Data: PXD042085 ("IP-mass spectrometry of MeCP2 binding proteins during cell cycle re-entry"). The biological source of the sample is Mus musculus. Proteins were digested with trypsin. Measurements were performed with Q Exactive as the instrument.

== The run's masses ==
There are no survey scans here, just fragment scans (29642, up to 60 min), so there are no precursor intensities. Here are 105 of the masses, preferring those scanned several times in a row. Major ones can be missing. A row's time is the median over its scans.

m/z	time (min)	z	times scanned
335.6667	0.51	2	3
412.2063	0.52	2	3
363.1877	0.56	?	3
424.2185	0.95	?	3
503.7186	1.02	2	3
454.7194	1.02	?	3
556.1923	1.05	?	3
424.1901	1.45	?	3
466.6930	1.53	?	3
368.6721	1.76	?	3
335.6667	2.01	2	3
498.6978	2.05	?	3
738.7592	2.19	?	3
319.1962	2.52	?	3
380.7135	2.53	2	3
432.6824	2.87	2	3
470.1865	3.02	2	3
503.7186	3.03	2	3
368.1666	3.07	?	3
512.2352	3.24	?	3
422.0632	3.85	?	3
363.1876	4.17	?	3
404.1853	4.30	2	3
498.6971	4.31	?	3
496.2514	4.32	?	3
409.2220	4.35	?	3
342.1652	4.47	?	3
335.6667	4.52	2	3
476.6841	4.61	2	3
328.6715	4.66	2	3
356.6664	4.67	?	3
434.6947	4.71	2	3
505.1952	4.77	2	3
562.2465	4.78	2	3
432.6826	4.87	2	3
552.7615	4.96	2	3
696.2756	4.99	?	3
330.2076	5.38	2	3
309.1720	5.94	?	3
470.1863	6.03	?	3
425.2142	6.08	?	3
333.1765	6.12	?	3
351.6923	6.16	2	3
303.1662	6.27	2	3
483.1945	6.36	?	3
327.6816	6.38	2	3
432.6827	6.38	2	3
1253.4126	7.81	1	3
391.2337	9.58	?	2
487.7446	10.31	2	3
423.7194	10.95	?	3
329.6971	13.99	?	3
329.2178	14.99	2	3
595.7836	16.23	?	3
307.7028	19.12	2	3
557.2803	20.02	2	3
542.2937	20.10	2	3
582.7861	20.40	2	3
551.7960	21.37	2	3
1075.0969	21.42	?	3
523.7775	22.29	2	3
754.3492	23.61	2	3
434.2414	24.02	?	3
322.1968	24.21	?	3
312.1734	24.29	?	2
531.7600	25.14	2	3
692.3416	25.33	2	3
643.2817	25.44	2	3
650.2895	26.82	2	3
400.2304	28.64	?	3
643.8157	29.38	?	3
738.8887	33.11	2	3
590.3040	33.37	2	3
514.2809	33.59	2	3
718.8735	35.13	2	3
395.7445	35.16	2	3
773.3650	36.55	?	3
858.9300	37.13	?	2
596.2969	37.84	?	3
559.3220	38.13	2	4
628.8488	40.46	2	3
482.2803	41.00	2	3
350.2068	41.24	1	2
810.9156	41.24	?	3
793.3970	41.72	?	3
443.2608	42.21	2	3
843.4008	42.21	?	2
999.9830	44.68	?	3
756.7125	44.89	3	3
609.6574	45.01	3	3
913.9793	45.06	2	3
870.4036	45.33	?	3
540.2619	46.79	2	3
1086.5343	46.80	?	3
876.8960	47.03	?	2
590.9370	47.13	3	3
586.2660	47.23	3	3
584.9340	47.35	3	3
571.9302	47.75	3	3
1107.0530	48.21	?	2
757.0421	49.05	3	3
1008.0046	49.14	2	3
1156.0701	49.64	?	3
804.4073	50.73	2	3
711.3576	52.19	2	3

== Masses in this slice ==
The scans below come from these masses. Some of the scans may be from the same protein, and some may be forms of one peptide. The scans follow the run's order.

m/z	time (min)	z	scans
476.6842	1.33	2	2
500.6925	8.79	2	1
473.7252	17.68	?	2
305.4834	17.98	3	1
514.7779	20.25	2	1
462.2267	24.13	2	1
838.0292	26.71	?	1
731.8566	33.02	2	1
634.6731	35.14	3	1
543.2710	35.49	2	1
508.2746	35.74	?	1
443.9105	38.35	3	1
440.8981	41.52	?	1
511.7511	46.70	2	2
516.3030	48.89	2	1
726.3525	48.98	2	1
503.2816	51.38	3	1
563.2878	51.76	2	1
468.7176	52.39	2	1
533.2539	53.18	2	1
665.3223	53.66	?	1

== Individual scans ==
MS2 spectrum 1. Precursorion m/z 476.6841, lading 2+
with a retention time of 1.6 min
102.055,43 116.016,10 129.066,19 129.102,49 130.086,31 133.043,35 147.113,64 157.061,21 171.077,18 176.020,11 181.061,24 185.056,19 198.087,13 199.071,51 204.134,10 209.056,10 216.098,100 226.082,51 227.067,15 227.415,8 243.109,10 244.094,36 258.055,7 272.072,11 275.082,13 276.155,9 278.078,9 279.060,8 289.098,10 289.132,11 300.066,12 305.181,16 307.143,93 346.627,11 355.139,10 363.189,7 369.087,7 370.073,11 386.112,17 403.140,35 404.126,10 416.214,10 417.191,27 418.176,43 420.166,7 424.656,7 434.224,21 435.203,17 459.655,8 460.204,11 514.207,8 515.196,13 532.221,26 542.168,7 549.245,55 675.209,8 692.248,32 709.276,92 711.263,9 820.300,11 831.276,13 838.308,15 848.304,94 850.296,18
Ranking:
- NEC(cam)NQC(cam)K (99%)
Protein: RNA-binding protein FUS (Fus, P56959)
Peak assignments: 147.11 y1 | 307.14 y2 | 435.20 y3 | 549.25 y4 | 709.28 y5 | 355.14 y5++ | 838.31 y6 | 244.09 b2 | 404.13 b3 | 129.10 y1-H2O | 130.09 y1-NH3 | 289.13 y2-H2O | 417.19 y3-H2O | 418.18 y3-NH3 | 532.22 y4-NH3 | 692.25 y5-NH3 | 346.63 y5-NH3++ | 820.30 y6-H2O | 226.08 b2-H2O | 227.07 b2-NH3 | 386.11 b3-H2O | 216.10 a2 | 243.11 NQ internal | 275.08 C(cam)N internal | 289.10 QC(cam) internal | 403.14 C(cam)NQ internal | 102.06 imm E | 133.04 imm C(cam)

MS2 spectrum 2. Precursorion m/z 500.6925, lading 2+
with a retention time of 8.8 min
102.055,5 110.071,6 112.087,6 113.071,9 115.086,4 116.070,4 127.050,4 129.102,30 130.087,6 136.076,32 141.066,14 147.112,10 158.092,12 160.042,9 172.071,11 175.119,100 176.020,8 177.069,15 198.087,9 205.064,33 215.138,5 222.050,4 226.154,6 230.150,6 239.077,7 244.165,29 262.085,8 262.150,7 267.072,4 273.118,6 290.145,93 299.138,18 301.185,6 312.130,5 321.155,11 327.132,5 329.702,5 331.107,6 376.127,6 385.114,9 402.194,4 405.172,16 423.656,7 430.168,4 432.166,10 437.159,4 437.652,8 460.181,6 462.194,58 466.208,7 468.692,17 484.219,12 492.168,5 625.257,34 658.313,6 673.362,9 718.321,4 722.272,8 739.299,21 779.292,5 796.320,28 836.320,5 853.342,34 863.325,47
Ranking:
- M(ox)GGNYGDDR (99%)
Protein: RNA-binding protein FUS (Fus, P56959)
Peak assignments: 175.12 y1 | 290.15 y2 | 405.17 y3 | 462.19 y4 | 625.26 y5 | 739.30 y6 | 796.32 y7 | 853.34 y8 | 205.06 b2 | 262.09 b3 | 376.13 b4 | 158.09 y1-NH3 | 273.12 y2-NH3 | 722.27 y6-NH3 | 779.29 y7-NH3 | 836.32 y8-NH3 | 141.07 b2-CH4SO | 198.09 b3-CH4SO | 312.13 b4-CH4SO | 177.07 a2 | 468.69 p-CH4SO++ | 172.07 GN internal | 112.09 imm R-NH3 | 136.08 imm Y

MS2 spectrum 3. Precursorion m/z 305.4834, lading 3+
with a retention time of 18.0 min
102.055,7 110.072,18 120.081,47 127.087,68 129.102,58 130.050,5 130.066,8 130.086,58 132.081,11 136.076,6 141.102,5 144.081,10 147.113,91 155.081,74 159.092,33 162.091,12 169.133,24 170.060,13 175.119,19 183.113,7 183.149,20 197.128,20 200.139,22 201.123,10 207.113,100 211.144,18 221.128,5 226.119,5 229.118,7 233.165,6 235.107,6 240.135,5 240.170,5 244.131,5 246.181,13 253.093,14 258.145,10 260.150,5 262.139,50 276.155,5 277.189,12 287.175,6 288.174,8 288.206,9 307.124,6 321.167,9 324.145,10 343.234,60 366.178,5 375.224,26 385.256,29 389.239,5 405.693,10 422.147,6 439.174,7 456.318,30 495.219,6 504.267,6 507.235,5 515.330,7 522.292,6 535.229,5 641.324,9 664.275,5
Ranking:
- SWHDIEK (99%)
Protein: Protein transport protein Sec23A (Sec23a, Q01405) (or a close relative)
Peak assignments: 147.11 y1 | 276.16 y2 | 389.24 y3 | 504.27 y4 | 641.32 y5 | 321.17 y5++ | 129.10 y1-H2O | 130.09 y1-NH3 | 258.15 y2-H2O | 130.07 y2-NH3++ | 405.69 y6-NH3++ | 366.18 HDI internal | 439.17 WHD internal | 495.22 HDIE internal | 102.06 imm E | 110.07 imm H | 159.09 imm W

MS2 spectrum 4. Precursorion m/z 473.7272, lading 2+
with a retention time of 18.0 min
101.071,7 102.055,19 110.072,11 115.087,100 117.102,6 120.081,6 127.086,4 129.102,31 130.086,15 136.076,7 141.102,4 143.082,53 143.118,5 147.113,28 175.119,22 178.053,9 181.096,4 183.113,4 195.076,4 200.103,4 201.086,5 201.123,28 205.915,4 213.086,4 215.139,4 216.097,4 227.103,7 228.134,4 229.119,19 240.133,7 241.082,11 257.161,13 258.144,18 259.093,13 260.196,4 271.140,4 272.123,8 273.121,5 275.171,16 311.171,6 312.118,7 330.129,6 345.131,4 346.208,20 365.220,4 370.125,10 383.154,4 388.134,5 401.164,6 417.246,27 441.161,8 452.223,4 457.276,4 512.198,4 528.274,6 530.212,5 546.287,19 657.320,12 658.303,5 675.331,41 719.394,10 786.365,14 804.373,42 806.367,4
Ranking:
- AEEAEELR (55%)
Protein: TATA element modulatory factor (Tmf1, B9EKI3), if the peptide is right
Peak assignments: 175.12 y1 | 417.25 y3 | 546.29 y4 | 201.09 b2 | 330.13 b3 | 401.16 b4 | 530.21 b5 | 528.27 y4-H2O | 312.12 b3-H2O | 383.15 b4-H2O | 512.20 b5-H2O | 102.06 imm E

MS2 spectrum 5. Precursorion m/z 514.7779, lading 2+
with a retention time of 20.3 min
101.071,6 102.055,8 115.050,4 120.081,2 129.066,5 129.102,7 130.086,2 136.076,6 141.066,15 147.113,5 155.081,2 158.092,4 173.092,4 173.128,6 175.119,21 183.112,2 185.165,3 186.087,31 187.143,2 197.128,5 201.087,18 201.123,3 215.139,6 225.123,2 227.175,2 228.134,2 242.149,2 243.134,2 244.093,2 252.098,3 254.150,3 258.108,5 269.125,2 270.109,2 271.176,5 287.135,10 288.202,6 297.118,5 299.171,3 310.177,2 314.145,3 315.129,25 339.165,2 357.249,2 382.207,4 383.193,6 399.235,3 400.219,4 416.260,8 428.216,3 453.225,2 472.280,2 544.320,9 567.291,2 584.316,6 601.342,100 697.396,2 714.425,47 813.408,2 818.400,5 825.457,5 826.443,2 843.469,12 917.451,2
Ranking:
- GGAEIGQQIR (99%)
Protein: ATP-dependent RNA helicase DDX3X (Ddx3x, Q62167)
Peak assignments: 175.12 y1 | 288.20 y2 | 416.26 y3 | 544.32 y4 | 601.34 y5 | 714.43 y6 | 843.47 y7 | 115.05 b2 | 186.09 b3 | 315.13 b4 | 428.22 b5 | 271.18 y2-NH3 | 399.24 y3-NH3 | 584.32 y5-NH3 | 697.40 y6-NH3 | 825.46 y7-H2O | 826.44 y7-NH3 | 297.12 b4-H2O | 158.09 a3 | 287.14 a4 | 400.22 a5 | 129.07 GA internal | 173.09 AE-CO internal | 201.09 AE internal | 215.14 EI-CO internal | 225.12 EI-H2O internal | 242.15 QI internal | 243.13 EI internal | 258.11 GAE internal | 299.17 IGQ internal | 314.15 GQQ internal | 101.07 imm Q | 102.06 imm E

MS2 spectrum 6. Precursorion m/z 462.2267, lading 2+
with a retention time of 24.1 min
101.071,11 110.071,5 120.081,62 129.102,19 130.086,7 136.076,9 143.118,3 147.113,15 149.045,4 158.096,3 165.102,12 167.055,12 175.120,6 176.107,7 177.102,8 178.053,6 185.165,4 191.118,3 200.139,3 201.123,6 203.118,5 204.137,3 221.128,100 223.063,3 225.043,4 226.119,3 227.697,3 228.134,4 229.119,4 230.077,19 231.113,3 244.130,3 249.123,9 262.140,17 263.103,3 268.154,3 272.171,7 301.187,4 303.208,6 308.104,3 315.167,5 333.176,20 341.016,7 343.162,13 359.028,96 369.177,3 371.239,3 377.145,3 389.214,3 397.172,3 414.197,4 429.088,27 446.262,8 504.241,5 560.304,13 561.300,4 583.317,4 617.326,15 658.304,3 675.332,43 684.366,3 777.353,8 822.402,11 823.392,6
Ranking:
- TFDNIDAK (75%)
Peak assignments: 147.11 y1 | 333.18 y3 | 446.26 y4 | 560.30 y5 | 675.33 y6 | 822.40 y7 | 249.12 b2 | 129.10 y1-H2O | 130.09 y1-NH3 | 200.14 y2-H2O | 201.12 y2-NH3 | 315.17 y3-H2O | 658.30 y6-NH3 | 231.11 b2-H2O | 221.13 a2 | 228.13 NI internal | 229.12 ID internal | 230.08 DN internal | 263.10 FD internal | 343.16 DNI internal | 377.15 FDN internal | 414.20 NIDA internal | 120.08 imm F

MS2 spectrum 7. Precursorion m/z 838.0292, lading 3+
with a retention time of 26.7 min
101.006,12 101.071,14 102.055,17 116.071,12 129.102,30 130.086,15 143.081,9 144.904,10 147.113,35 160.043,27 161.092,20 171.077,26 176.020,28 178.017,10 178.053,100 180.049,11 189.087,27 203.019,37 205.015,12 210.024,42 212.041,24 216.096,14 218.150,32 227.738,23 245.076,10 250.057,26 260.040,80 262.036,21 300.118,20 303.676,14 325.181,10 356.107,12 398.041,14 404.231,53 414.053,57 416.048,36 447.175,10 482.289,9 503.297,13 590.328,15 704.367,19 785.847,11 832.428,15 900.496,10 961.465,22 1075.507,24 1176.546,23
Ranking:
- STEEDDQGSATSQTNEQNSVWAK (99%)
Protein: Trinucleotide repeat-containing gene 6A protein (Tnrc6a, Q3UHK8)
Peak assignments: 147.11 y1 | 218.15 y2 | 404.23 y3 | 503.30 y4 | 590.33 y5 | 704.37 y6 | 832.43 y7 | 961.47 y8 | 1075.51 y9 | 1176.55 y10 | 189.09 b2 | 447.18 b4 | 129.10 y1-H2O | 130.09 y1-NH3 | 171.08 b2-H2O | 300.12 b3-H2O | 161.09 a2 | 216.10 GSA internal | 101.07 imm Q | 102.06 imm E

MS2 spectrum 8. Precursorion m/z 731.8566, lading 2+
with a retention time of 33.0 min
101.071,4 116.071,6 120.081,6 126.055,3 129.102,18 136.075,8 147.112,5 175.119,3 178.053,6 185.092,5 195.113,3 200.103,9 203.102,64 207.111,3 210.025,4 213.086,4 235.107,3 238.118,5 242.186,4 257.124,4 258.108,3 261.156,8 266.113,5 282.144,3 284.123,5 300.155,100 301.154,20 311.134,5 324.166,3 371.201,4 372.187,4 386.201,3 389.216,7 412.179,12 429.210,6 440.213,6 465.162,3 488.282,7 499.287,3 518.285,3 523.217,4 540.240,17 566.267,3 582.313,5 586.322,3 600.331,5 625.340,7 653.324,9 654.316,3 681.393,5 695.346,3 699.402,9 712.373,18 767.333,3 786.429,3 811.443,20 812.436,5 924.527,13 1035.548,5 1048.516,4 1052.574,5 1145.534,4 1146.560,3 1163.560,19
Ranking:
- LKGEATVSFDDPPS (99%)
Protein: RNA-binding protein FUS (Fus, P56959)
Peak assignments: 203.10 y2 | 300.16 y3 | 242.19 b2 | 499.29 b5 | 600.33 b6 | 699.40 b7 | 786.43 b8 | 1163.56 b11 | 185.09 y2-H2O | 282.14 y3-H2O | 681.39 b7-H2O | 195.11 PP internal | 207.11 SF-CO internal | 213.09 DP internal | 235.11 SF internal | 258.11 GEA internal | 386.20 KGEA internal | 465.16 SFDD internal | 120.08 imm F

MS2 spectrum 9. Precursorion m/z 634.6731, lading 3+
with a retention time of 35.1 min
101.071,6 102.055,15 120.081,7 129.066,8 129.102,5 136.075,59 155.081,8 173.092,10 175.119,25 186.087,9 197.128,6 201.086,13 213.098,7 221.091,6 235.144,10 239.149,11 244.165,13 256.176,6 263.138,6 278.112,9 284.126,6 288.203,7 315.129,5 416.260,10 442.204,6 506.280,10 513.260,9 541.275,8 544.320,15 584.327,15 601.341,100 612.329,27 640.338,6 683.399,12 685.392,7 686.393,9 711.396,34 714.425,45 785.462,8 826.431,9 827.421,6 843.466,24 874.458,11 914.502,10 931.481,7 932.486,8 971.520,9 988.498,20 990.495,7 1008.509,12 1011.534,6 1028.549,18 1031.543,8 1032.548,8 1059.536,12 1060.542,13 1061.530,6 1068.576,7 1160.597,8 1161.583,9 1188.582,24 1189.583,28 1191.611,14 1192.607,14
Relative to scan 5, this peptide measures about 873.46 Da heavier. Shared peaks include that scan's y1, y2, y3, y4, y5, y6 and y7. Shifted by that mass: scan 5's b2 to 988.50 (b9 here), b3 to 1059.54 (b10 here), b4 to 1188.58 (b11 here).
Ranking:
- VRPC(cam)VVYGGAEIGQQIR (99%)
Protein: ATP-dependent RNA helicase DDX3X (Ddx3x, Q62167)
Peak assignments: 175.12 y1 | 288.20 y2 | 416.26 y3 | 544.32 y4 | 601.34 y5 | 714.43 y6 | 843.47 y7 | 914.50 y8 | 971.52 y9 | 1028.55 y10 | 1191.61 y11 | 256.18 b2 | 513.26 b4 | 612.33 b5 | 711.40 b6 | 874.46 b7 | 931.48 b8 | 988.50 b9 | 1059.54 b10 | 1188.58 b11 | 239.15 b2-NH3 | 120.08 b2-NH3++ | 683.40 a6 | 1031.54 a10 | 129.07 GA internal | 173.09 AE-CO internal | 186.09 GQ internal | 201.09 AE internal | 221.09 YG internal | 235.14 VY-CO internal | 263.14 VY internal | 278.11 YGG internal | 315.13 GGAE internal | 101.07 imm Q | 102.06 imm E | 136.08 imm Y | 932.49 b8 isotope | 1032.55 a10 isotope | 1060.54 b10 isotope | 1189.58 b11 isotope | 1192.61 y11 isotope

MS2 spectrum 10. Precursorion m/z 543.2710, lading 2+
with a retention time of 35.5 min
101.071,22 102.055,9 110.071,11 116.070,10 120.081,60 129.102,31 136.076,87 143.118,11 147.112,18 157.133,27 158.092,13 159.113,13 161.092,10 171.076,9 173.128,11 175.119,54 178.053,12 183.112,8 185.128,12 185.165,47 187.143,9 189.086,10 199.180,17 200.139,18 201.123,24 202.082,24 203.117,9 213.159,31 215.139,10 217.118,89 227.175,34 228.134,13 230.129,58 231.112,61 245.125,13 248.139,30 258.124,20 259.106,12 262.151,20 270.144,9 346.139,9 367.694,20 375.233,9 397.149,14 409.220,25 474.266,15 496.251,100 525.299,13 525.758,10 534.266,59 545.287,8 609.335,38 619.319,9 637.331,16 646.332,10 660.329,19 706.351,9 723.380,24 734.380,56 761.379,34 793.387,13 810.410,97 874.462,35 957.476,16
Ranking:
- QFSNISFSR (99%)
Protein: Trinucleotide repeat-containing gene 6A protein (Tnrc6a, Q3UHK8)
Peak assignments: 175.12 y1 | 262.15 y2 | 409.22 y3 | 496.25 y4 | 609.34 y5 | 723.38 y6 | 810.41 y7 | 957.48 y8 | 158.09 y1-NH3 | 245.13 y2-NH3 | 706.35 y6-NH3 | 793.39 y7-NH3 | 258.12 b2-H2O | 259.11 b2-NH3 | 346.14 b3-NH3 | 101.07 a1 | 248.14 a2 | 534.27 p-H2O++ | 120.08 imm F

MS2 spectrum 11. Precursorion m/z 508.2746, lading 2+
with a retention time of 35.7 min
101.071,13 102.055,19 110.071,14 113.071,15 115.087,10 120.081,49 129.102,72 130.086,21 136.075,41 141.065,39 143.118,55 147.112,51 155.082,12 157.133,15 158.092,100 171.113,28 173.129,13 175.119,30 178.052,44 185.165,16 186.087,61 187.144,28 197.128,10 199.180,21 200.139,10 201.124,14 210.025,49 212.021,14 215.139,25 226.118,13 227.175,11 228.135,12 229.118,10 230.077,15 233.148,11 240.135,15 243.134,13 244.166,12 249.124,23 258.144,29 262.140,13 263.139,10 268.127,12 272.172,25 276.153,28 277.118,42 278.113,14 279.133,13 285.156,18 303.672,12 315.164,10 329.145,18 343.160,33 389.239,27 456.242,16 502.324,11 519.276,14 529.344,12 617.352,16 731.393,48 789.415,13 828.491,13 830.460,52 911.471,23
Ranking:
- NAVNDLLEK (99%)
Protein: Trinucleotide repeat-containing gene 6A protein (Tnrc6a, Q3UHK8)
Peak assignments: 147.11 y1 | 276.15 y2 | 389.24 y3 | 502.32 y4 | 617.35 y5 | 731.39 y6 | 830.46 y7 | 186.09 b2 | 285.16 b3 | 129.10 y1-H2O | 130.09 y1-NH3 | 258.14 y2-H2O | 268.13 b3-NH3 | 158.09 a2 | 329.15 VND internal | 343.16 NDL internal | 102.06 imm E

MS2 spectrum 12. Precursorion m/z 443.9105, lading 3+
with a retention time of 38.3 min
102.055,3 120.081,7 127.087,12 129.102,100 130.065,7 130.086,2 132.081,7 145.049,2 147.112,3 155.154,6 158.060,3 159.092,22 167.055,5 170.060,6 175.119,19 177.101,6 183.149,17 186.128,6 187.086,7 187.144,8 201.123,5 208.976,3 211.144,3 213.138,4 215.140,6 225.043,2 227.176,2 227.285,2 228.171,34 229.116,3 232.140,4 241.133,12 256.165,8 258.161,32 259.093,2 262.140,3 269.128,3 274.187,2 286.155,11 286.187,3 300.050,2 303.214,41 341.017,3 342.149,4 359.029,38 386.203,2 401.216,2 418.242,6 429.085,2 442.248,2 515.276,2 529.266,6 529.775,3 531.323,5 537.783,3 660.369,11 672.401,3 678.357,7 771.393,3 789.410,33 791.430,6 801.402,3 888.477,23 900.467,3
Ranking:
- (cam)-VVWVEEIDKR (55%)
- (cam)-VVWVEELDKR (15%)
Protein: ATP-dependent RNA helicase DDX3X (Ddx3x, Q62167) (or a close relative), if the peptide is right
Peak assignments under the best match: 175.12 y1 | 303.21 y2 | 418.24 y3 | 531.32 y4 | 660.37 y5 | 789.41 y6 | 888.48 y7 | 537.78 y8++ | 256.17 b2 | 442.25 b3 | 286.19 y2-NH3 | 401.22 y3-NH3 | 771.39 y6-H2O | 386.20 y6-H2O++ | 529.27 y8-NH3++ | 129.10 a1 | 228.17 a2 | 201.12 VE-CO internal | 229.12 VE internal | 258.16 VW-CO internal | 259.09 EE internal | 286.16 VW internal | 102.06 imm E | 159.09 imm W

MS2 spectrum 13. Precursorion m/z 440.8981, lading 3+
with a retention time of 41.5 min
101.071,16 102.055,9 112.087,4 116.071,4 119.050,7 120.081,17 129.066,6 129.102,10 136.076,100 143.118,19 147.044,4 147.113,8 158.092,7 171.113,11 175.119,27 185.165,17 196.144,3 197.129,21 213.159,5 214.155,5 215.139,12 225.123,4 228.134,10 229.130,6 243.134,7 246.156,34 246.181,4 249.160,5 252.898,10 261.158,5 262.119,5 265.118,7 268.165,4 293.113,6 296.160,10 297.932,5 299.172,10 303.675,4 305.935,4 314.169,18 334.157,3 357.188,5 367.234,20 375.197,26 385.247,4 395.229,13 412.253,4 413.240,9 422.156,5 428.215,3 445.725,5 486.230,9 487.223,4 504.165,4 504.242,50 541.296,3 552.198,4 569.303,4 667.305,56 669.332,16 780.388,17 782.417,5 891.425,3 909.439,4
Ranking:
- ELAVQIYEEAR (99%)
Protein: ATP-dependent RNA helicase DDX3X (Ddx3x, Q62167) (or a close relative)
Peak assignments: 175.12 y1 | 246.16 y2 | 375.20 y3 | 504.24 y4 | 667.31 y5 | 334.16 y5++ | 780.39 y6 | 243.13 b2 | 314.17 b3 | 413.24 b4 | 541.30 b5 | 158.09 y1-NH3 | 229.13 y2-NH3 | 357.19 y3-H2O | 486.23 y4-H2O | 891.43 y7-NH3 | 445.73 y7-H2O++ | 225.12 b2-H2O | 296.16 b3-H2O | 395.23 b4-H2O | 102.06 a1 | 215.14 a2 | 385.25 a4 | 143.12 AV-CO internal | 171.11 AV internal | 228.13 VQ internal | 265.12 YE-CO internal | 293.11 YE internal | 299.17 AVQ internal | 412.25 LAVQ internal | 422.16 YEE internal | 101.07 imm Q | 112.09 imm R-NH3 | 136.08 imm Y

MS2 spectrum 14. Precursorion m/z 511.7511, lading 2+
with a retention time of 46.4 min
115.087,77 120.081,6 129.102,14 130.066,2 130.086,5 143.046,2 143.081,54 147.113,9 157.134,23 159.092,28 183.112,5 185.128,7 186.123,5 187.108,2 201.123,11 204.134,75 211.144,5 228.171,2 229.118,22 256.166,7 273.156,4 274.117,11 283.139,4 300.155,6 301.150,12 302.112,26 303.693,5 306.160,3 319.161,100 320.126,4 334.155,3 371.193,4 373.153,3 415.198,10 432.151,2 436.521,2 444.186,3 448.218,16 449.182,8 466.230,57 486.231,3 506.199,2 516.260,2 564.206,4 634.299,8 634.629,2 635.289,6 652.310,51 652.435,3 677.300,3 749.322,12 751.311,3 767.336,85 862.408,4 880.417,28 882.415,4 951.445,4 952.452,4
Ranking:
- AAIDWFDGK (99%)
Protein: RNA-binding protein FUS (Fus, P56959)
Peak assignments: 147.11 y1 | 204.13 y2 | 319.16 y3 | 466.23 y4 | 652.31 y5 | 767.34 y6 | 880.42 y7 | 143.08 b2 | 256.17 b3 | 371.19 b4 | 129.10 y1-H2O | 130.09 y1-NH3 | 186.12 y2-H2O | 187.11 y2-NH3 | 301.15 y3-H2O | 448.22 y4-H2O | 634.30 y5-H2O | 635.29 y5-NH3 | 749.32 y6-H2O | 862.41 y7-H2O | 115.09 a2 | 228.17 a3 | 157.13 AI-CO internal | 185.13 AI internal | 201.12 ID-CO internal | 229.12 ID internal | 274.12 DW-CO internal | 300.16 AID internal | 302.11 DW internal | 306.16 WF-CO internal | 320.13 FDG internal | 334.16 WF internal | 415.20 IDW internal | 449.18 DWF internal | 486.23 AIDW internal | 506.20 WFDG internal | 564.21 DWFD internal | 120.08 imm F | 159.09 imm W

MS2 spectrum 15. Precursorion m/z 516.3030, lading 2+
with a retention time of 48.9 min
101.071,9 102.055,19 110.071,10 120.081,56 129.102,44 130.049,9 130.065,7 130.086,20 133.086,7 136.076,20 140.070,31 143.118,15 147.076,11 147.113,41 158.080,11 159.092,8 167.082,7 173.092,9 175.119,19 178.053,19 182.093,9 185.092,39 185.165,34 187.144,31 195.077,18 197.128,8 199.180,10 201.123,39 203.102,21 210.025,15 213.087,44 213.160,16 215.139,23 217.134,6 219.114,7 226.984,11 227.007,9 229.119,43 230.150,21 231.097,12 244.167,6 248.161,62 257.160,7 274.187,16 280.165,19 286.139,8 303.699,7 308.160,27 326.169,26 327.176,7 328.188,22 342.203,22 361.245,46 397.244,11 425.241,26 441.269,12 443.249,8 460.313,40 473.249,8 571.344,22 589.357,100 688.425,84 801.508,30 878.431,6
Ranking:
- ETLVEVLTK (99%)
Protein: Unconventional myosin-IXb (Myo9b, Q9QY06)
Peak assignments: 147.11 y1 | 248.16 y2 | 361.25 y3 | 460.31 y4 | 589.36 y5 | 688.43 y6 | 801.51 y7 | 231.10 b2 | 443.25 b4 | 129.10 y1-H2O | 130.09 y1-NH3 | 230.15 y2-H2O | 571.34 y5-H2O | 213.09 b2-H2O | 326.17 b3-H2O | 425.24 b4-H2O | 102.06 a1 | 203.10 a2 | 185.17 LV-CO internal | 187.14 TL-CO internal | 197.13 TL-H2O internal | 201.12 VE-CO internal | 213.16 LV internal | 215.14 TL internal | 229.12 VE internal | 328.19 VEV internal | 342.20 LVE internal | 441.27 LVEV internal

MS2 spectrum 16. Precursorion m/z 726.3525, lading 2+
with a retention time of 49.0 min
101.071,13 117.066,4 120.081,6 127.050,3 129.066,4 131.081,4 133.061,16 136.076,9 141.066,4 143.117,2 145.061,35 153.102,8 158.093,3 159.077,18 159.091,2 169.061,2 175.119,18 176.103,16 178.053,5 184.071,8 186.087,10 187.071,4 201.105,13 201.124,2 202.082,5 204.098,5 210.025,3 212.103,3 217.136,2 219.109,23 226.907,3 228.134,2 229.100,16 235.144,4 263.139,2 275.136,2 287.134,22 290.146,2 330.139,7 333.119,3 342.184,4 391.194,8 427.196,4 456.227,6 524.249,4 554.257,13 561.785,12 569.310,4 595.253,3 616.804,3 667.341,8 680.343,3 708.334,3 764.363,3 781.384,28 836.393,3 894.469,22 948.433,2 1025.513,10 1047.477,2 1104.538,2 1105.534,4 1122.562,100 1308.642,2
Ranking:
- (carb)-TGQPMINLYTDR (90%)
Protein: RNA-binding protein FUS (Fus, P56959)
Peak assignments: 175.12 y1 | 290.15 y2 | 391.19 y3 | 554.26 y4 | 667.34 y5 | 781.38 y6 | 894.47 y7 | 1025.51 y8 | 1122.56 y9 | 561.79 y9++ | 145.06 b1 | 202.08 b2 | 330.14 b3 | 427.20 b4 | 158.09 y1-NH3 | 764.36 y6-NH3 | 1105.53 y9-NH3 | 616.80 y10-H2O++ | 184.07 b2-H2O | 117.07 a1 | 186.09 GQ internal | 201.11 PM-CO internal | 228.13 IN internal | 229.10 PM internal | 342.18 PMI internal | 456.23 PMIN internal | 569.31 PMINL internal | 101.07 imm Q | 136.08 imm Y

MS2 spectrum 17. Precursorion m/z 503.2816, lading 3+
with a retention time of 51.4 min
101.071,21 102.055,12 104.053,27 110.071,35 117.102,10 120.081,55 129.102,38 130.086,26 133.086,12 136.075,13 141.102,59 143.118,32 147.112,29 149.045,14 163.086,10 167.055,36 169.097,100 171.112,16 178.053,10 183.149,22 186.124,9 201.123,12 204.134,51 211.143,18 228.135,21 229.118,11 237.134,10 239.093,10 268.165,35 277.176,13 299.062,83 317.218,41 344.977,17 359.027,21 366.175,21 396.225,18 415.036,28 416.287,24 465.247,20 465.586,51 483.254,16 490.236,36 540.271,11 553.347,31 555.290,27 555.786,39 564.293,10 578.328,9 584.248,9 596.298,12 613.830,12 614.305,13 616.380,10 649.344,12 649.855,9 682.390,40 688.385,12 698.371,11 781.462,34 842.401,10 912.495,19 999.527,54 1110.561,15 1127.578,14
Ranking: no reliable match

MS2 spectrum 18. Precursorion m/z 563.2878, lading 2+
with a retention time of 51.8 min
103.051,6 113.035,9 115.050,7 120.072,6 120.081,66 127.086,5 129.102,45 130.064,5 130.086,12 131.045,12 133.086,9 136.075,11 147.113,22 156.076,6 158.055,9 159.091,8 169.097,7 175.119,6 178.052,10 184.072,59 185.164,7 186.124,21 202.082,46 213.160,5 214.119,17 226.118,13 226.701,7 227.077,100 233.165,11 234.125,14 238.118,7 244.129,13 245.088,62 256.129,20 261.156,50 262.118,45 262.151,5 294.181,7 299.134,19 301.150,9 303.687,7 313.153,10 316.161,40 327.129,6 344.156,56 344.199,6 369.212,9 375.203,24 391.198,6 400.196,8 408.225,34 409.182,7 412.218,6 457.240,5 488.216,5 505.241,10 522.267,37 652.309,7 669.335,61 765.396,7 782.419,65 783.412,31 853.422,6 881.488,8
Ranking: unassigned

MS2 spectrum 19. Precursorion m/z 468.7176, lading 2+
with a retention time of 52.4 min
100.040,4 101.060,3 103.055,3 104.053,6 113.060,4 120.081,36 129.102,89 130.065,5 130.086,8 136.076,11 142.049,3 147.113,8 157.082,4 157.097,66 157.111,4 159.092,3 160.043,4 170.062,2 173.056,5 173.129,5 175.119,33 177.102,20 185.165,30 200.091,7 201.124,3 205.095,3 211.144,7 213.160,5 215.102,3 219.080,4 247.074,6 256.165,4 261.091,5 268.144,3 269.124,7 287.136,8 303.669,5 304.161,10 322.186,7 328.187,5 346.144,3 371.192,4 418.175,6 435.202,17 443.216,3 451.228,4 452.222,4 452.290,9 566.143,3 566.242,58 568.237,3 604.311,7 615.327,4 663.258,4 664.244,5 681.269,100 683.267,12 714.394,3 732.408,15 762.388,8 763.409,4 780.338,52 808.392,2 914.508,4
Ranking:
- (carb)-LVDMMER (90%)
Protein: ATP-dependent RNA helicase DDX3X (Ddx3x, Q62167) (or a close relative)
Peak assignments: 175.12 y1 | 304.16 y2 | 435.20 y3 | 566.24 y4 | 681.27 y5 | 780.34 y6 | 157.10 b1 | 256.17 b2 | 371.19 b3 | 287.14 y2-NH3 | 418.18 y3-NH3 | 663.26 y5-H2O | 664.24 y5-NH3 | 129.10 a1 | 215.10 VD internal | 219.08 DM-CO internal | 247.07 DM internal | 261.09 ME internal | 346.14 VDM internal | 104.05 imm M

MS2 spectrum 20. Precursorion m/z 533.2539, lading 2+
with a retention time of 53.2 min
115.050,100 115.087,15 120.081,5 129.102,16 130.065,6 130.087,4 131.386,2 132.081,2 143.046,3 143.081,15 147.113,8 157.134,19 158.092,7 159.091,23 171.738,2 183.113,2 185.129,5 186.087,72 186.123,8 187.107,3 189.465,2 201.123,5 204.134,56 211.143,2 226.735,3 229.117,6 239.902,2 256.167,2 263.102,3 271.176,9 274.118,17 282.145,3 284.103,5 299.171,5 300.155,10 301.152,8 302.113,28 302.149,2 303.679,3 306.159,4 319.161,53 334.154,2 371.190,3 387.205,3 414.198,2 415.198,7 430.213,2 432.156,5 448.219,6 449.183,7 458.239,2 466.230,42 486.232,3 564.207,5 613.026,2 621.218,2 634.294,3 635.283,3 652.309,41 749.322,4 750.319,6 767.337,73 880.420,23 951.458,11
Compared with scan 14, the neutral mass is about 43.01 Da heavier. Shared peaks include scan 14's y1, y2, y3, y4, y5, y6 and y7. Shifted by that mass: scan 14's b2 to 186.09, b3 to 299.17, b4 to 414.20.
Ranking:
- (carb)-AAIDWFDGK (90%)
Protein: RNA-binding protein FUS (Fus, P56959)
Peak assignments: 147.11 y1 | 204.13 y2 | 319.16 y3 | 466.23 y4 | 652.31 y5 | 767.34 y6 | 880.42 y7 | 951.46 y8 | 115.05 b1 | 186.09 b2 | 299.17 b3 | 414.20 b4 | 129.10 y1-H2O | 130.09 y1-NH3 | 186.12 y2-H2O | 187.11 y2-NH3 | 301.15 y3-H2O | 448.22 y4-H2O | 634.29 y5-H2O | 635.28 y5-NH3 | 749.32 y6-H2O | 158.09 a2 | 271.18 a3 | 157.13 AI-CO internal | 185.13 AI internal | 201.12 ID-CO internal | 229.12 ID internal | 263.10 FD internal | 274.12 DW-CO internal | 300.16 AID internal | 302.11 DW internal | 306.16 WF-CO internal | 334.15 WF internal | 415.20 IDW internal | 449.18 DWF internal | 486.23 AIDW internal | 564.21 DWFD internal | 120.08 imm F | 159.09 imm W

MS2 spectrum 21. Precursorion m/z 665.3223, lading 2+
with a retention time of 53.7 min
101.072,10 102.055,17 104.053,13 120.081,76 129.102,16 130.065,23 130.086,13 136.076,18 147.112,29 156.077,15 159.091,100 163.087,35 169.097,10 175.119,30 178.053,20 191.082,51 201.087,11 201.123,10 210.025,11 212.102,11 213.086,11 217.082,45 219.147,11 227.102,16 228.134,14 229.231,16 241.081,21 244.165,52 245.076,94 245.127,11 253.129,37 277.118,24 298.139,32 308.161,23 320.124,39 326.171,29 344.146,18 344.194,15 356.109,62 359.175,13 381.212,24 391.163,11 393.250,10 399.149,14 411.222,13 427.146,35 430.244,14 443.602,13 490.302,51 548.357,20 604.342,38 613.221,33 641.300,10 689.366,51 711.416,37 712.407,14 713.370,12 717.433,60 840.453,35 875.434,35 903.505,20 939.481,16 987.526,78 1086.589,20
Ranking:
- (pyro)-QEDAWINPFVK (90%)
Protein: Trinucleotide repeat-containing gene 6A protein (Tnrc6a, Q3UHK8)
Peak assignments: 147.11 y1 | 393.25 y3 | 490.30 y4 | 604.34 y5 | 717.43 y6 | 903.51 y7 | 241.08 b2 | 356.11 b3 | 427.15 b4 | 613.22 b5 | 129.10 y1-H2O | 130.09 y1-NH3 | 213.09 a2 | 399.15 a4 | 344.19 PFV internal | 101.07 imm Q | 102.06 imm E | 120.08 imm F | 159.09 imm W

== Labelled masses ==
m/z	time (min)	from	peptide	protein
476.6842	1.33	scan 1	NEC(cam)NQC(cam)K	Fus
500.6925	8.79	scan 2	M(ox)GGNYGDDR	Fus
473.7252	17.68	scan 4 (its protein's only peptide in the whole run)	AEEAEELR (uncertain)	Tmf1, if the peptide is right (rests on one peptide)
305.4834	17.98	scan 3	SWHDIEK	Sec23a (or a close relative)
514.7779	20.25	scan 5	GGAEIGQQIR	Ddx3x
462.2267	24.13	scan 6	TFDNIDAK (uncertain)	-
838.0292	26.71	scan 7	STEEDDQGSATSQTNEQNSVWAK	Tnrc6a
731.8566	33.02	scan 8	LKGEATVSFDDPPS	Fus
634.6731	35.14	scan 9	VRPC(cam)VVYGGAEIGQQIR	Ddx3x
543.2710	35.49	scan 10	QFSNISFSR	Tnrc6a
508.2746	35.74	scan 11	NAVNDLLEK	Tnrc6a
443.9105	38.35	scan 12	(cam)-VVWVEEIDKR (uncertain)	Ddx3x (or a close relative), if the peptide is right
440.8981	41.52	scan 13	ELAVQIYEEAR	Ddx3x (or a close relative)
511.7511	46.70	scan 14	AAIDWFDGK	Fus
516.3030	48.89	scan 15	ETLVEVLTK	Myo9b
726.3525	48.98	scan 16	(carb)-TGQPMINLYTDR	Fus
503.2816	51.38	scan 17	not assigned	-
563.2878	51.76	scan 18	not assigned	-
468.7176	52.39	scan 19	(carb)-LVDMMER	Ddx3x (or a close relative)
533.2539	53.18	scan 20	(carb)-AAIDWFDGK	Fus
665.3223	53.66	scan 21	(pyro)-QEDAWINPFVK	Tnrc6a

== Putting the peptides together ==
- Scans 1, 2, 8, 14, 16 and 20: 5 peptides of RNA-binding protein FUS (Fus, P56959). These scans cover residues 310-321, 326-339, 342-350, 435-441 and 457-465 of its 518 residues.
- Scans 5, 9, 13 and 19: 4 peptides of ATP-dependent RNA helicase DDX3X (Ddx3x, Q62167). These scans cover residues 277-287, 295-311 and 327-333 of its 662 residues. 2 of the peptides could also come from a close relative. Scan 12 may belong here too.
- Scans 7, 10, 11 and 21: 4 peptides of Trinucleotide repeat-containing gene 6A protein (Tnrc6a, Q3UHK8). These scans cover residues 213-221, 628-650 and 1181-1200 of its 1896 residues.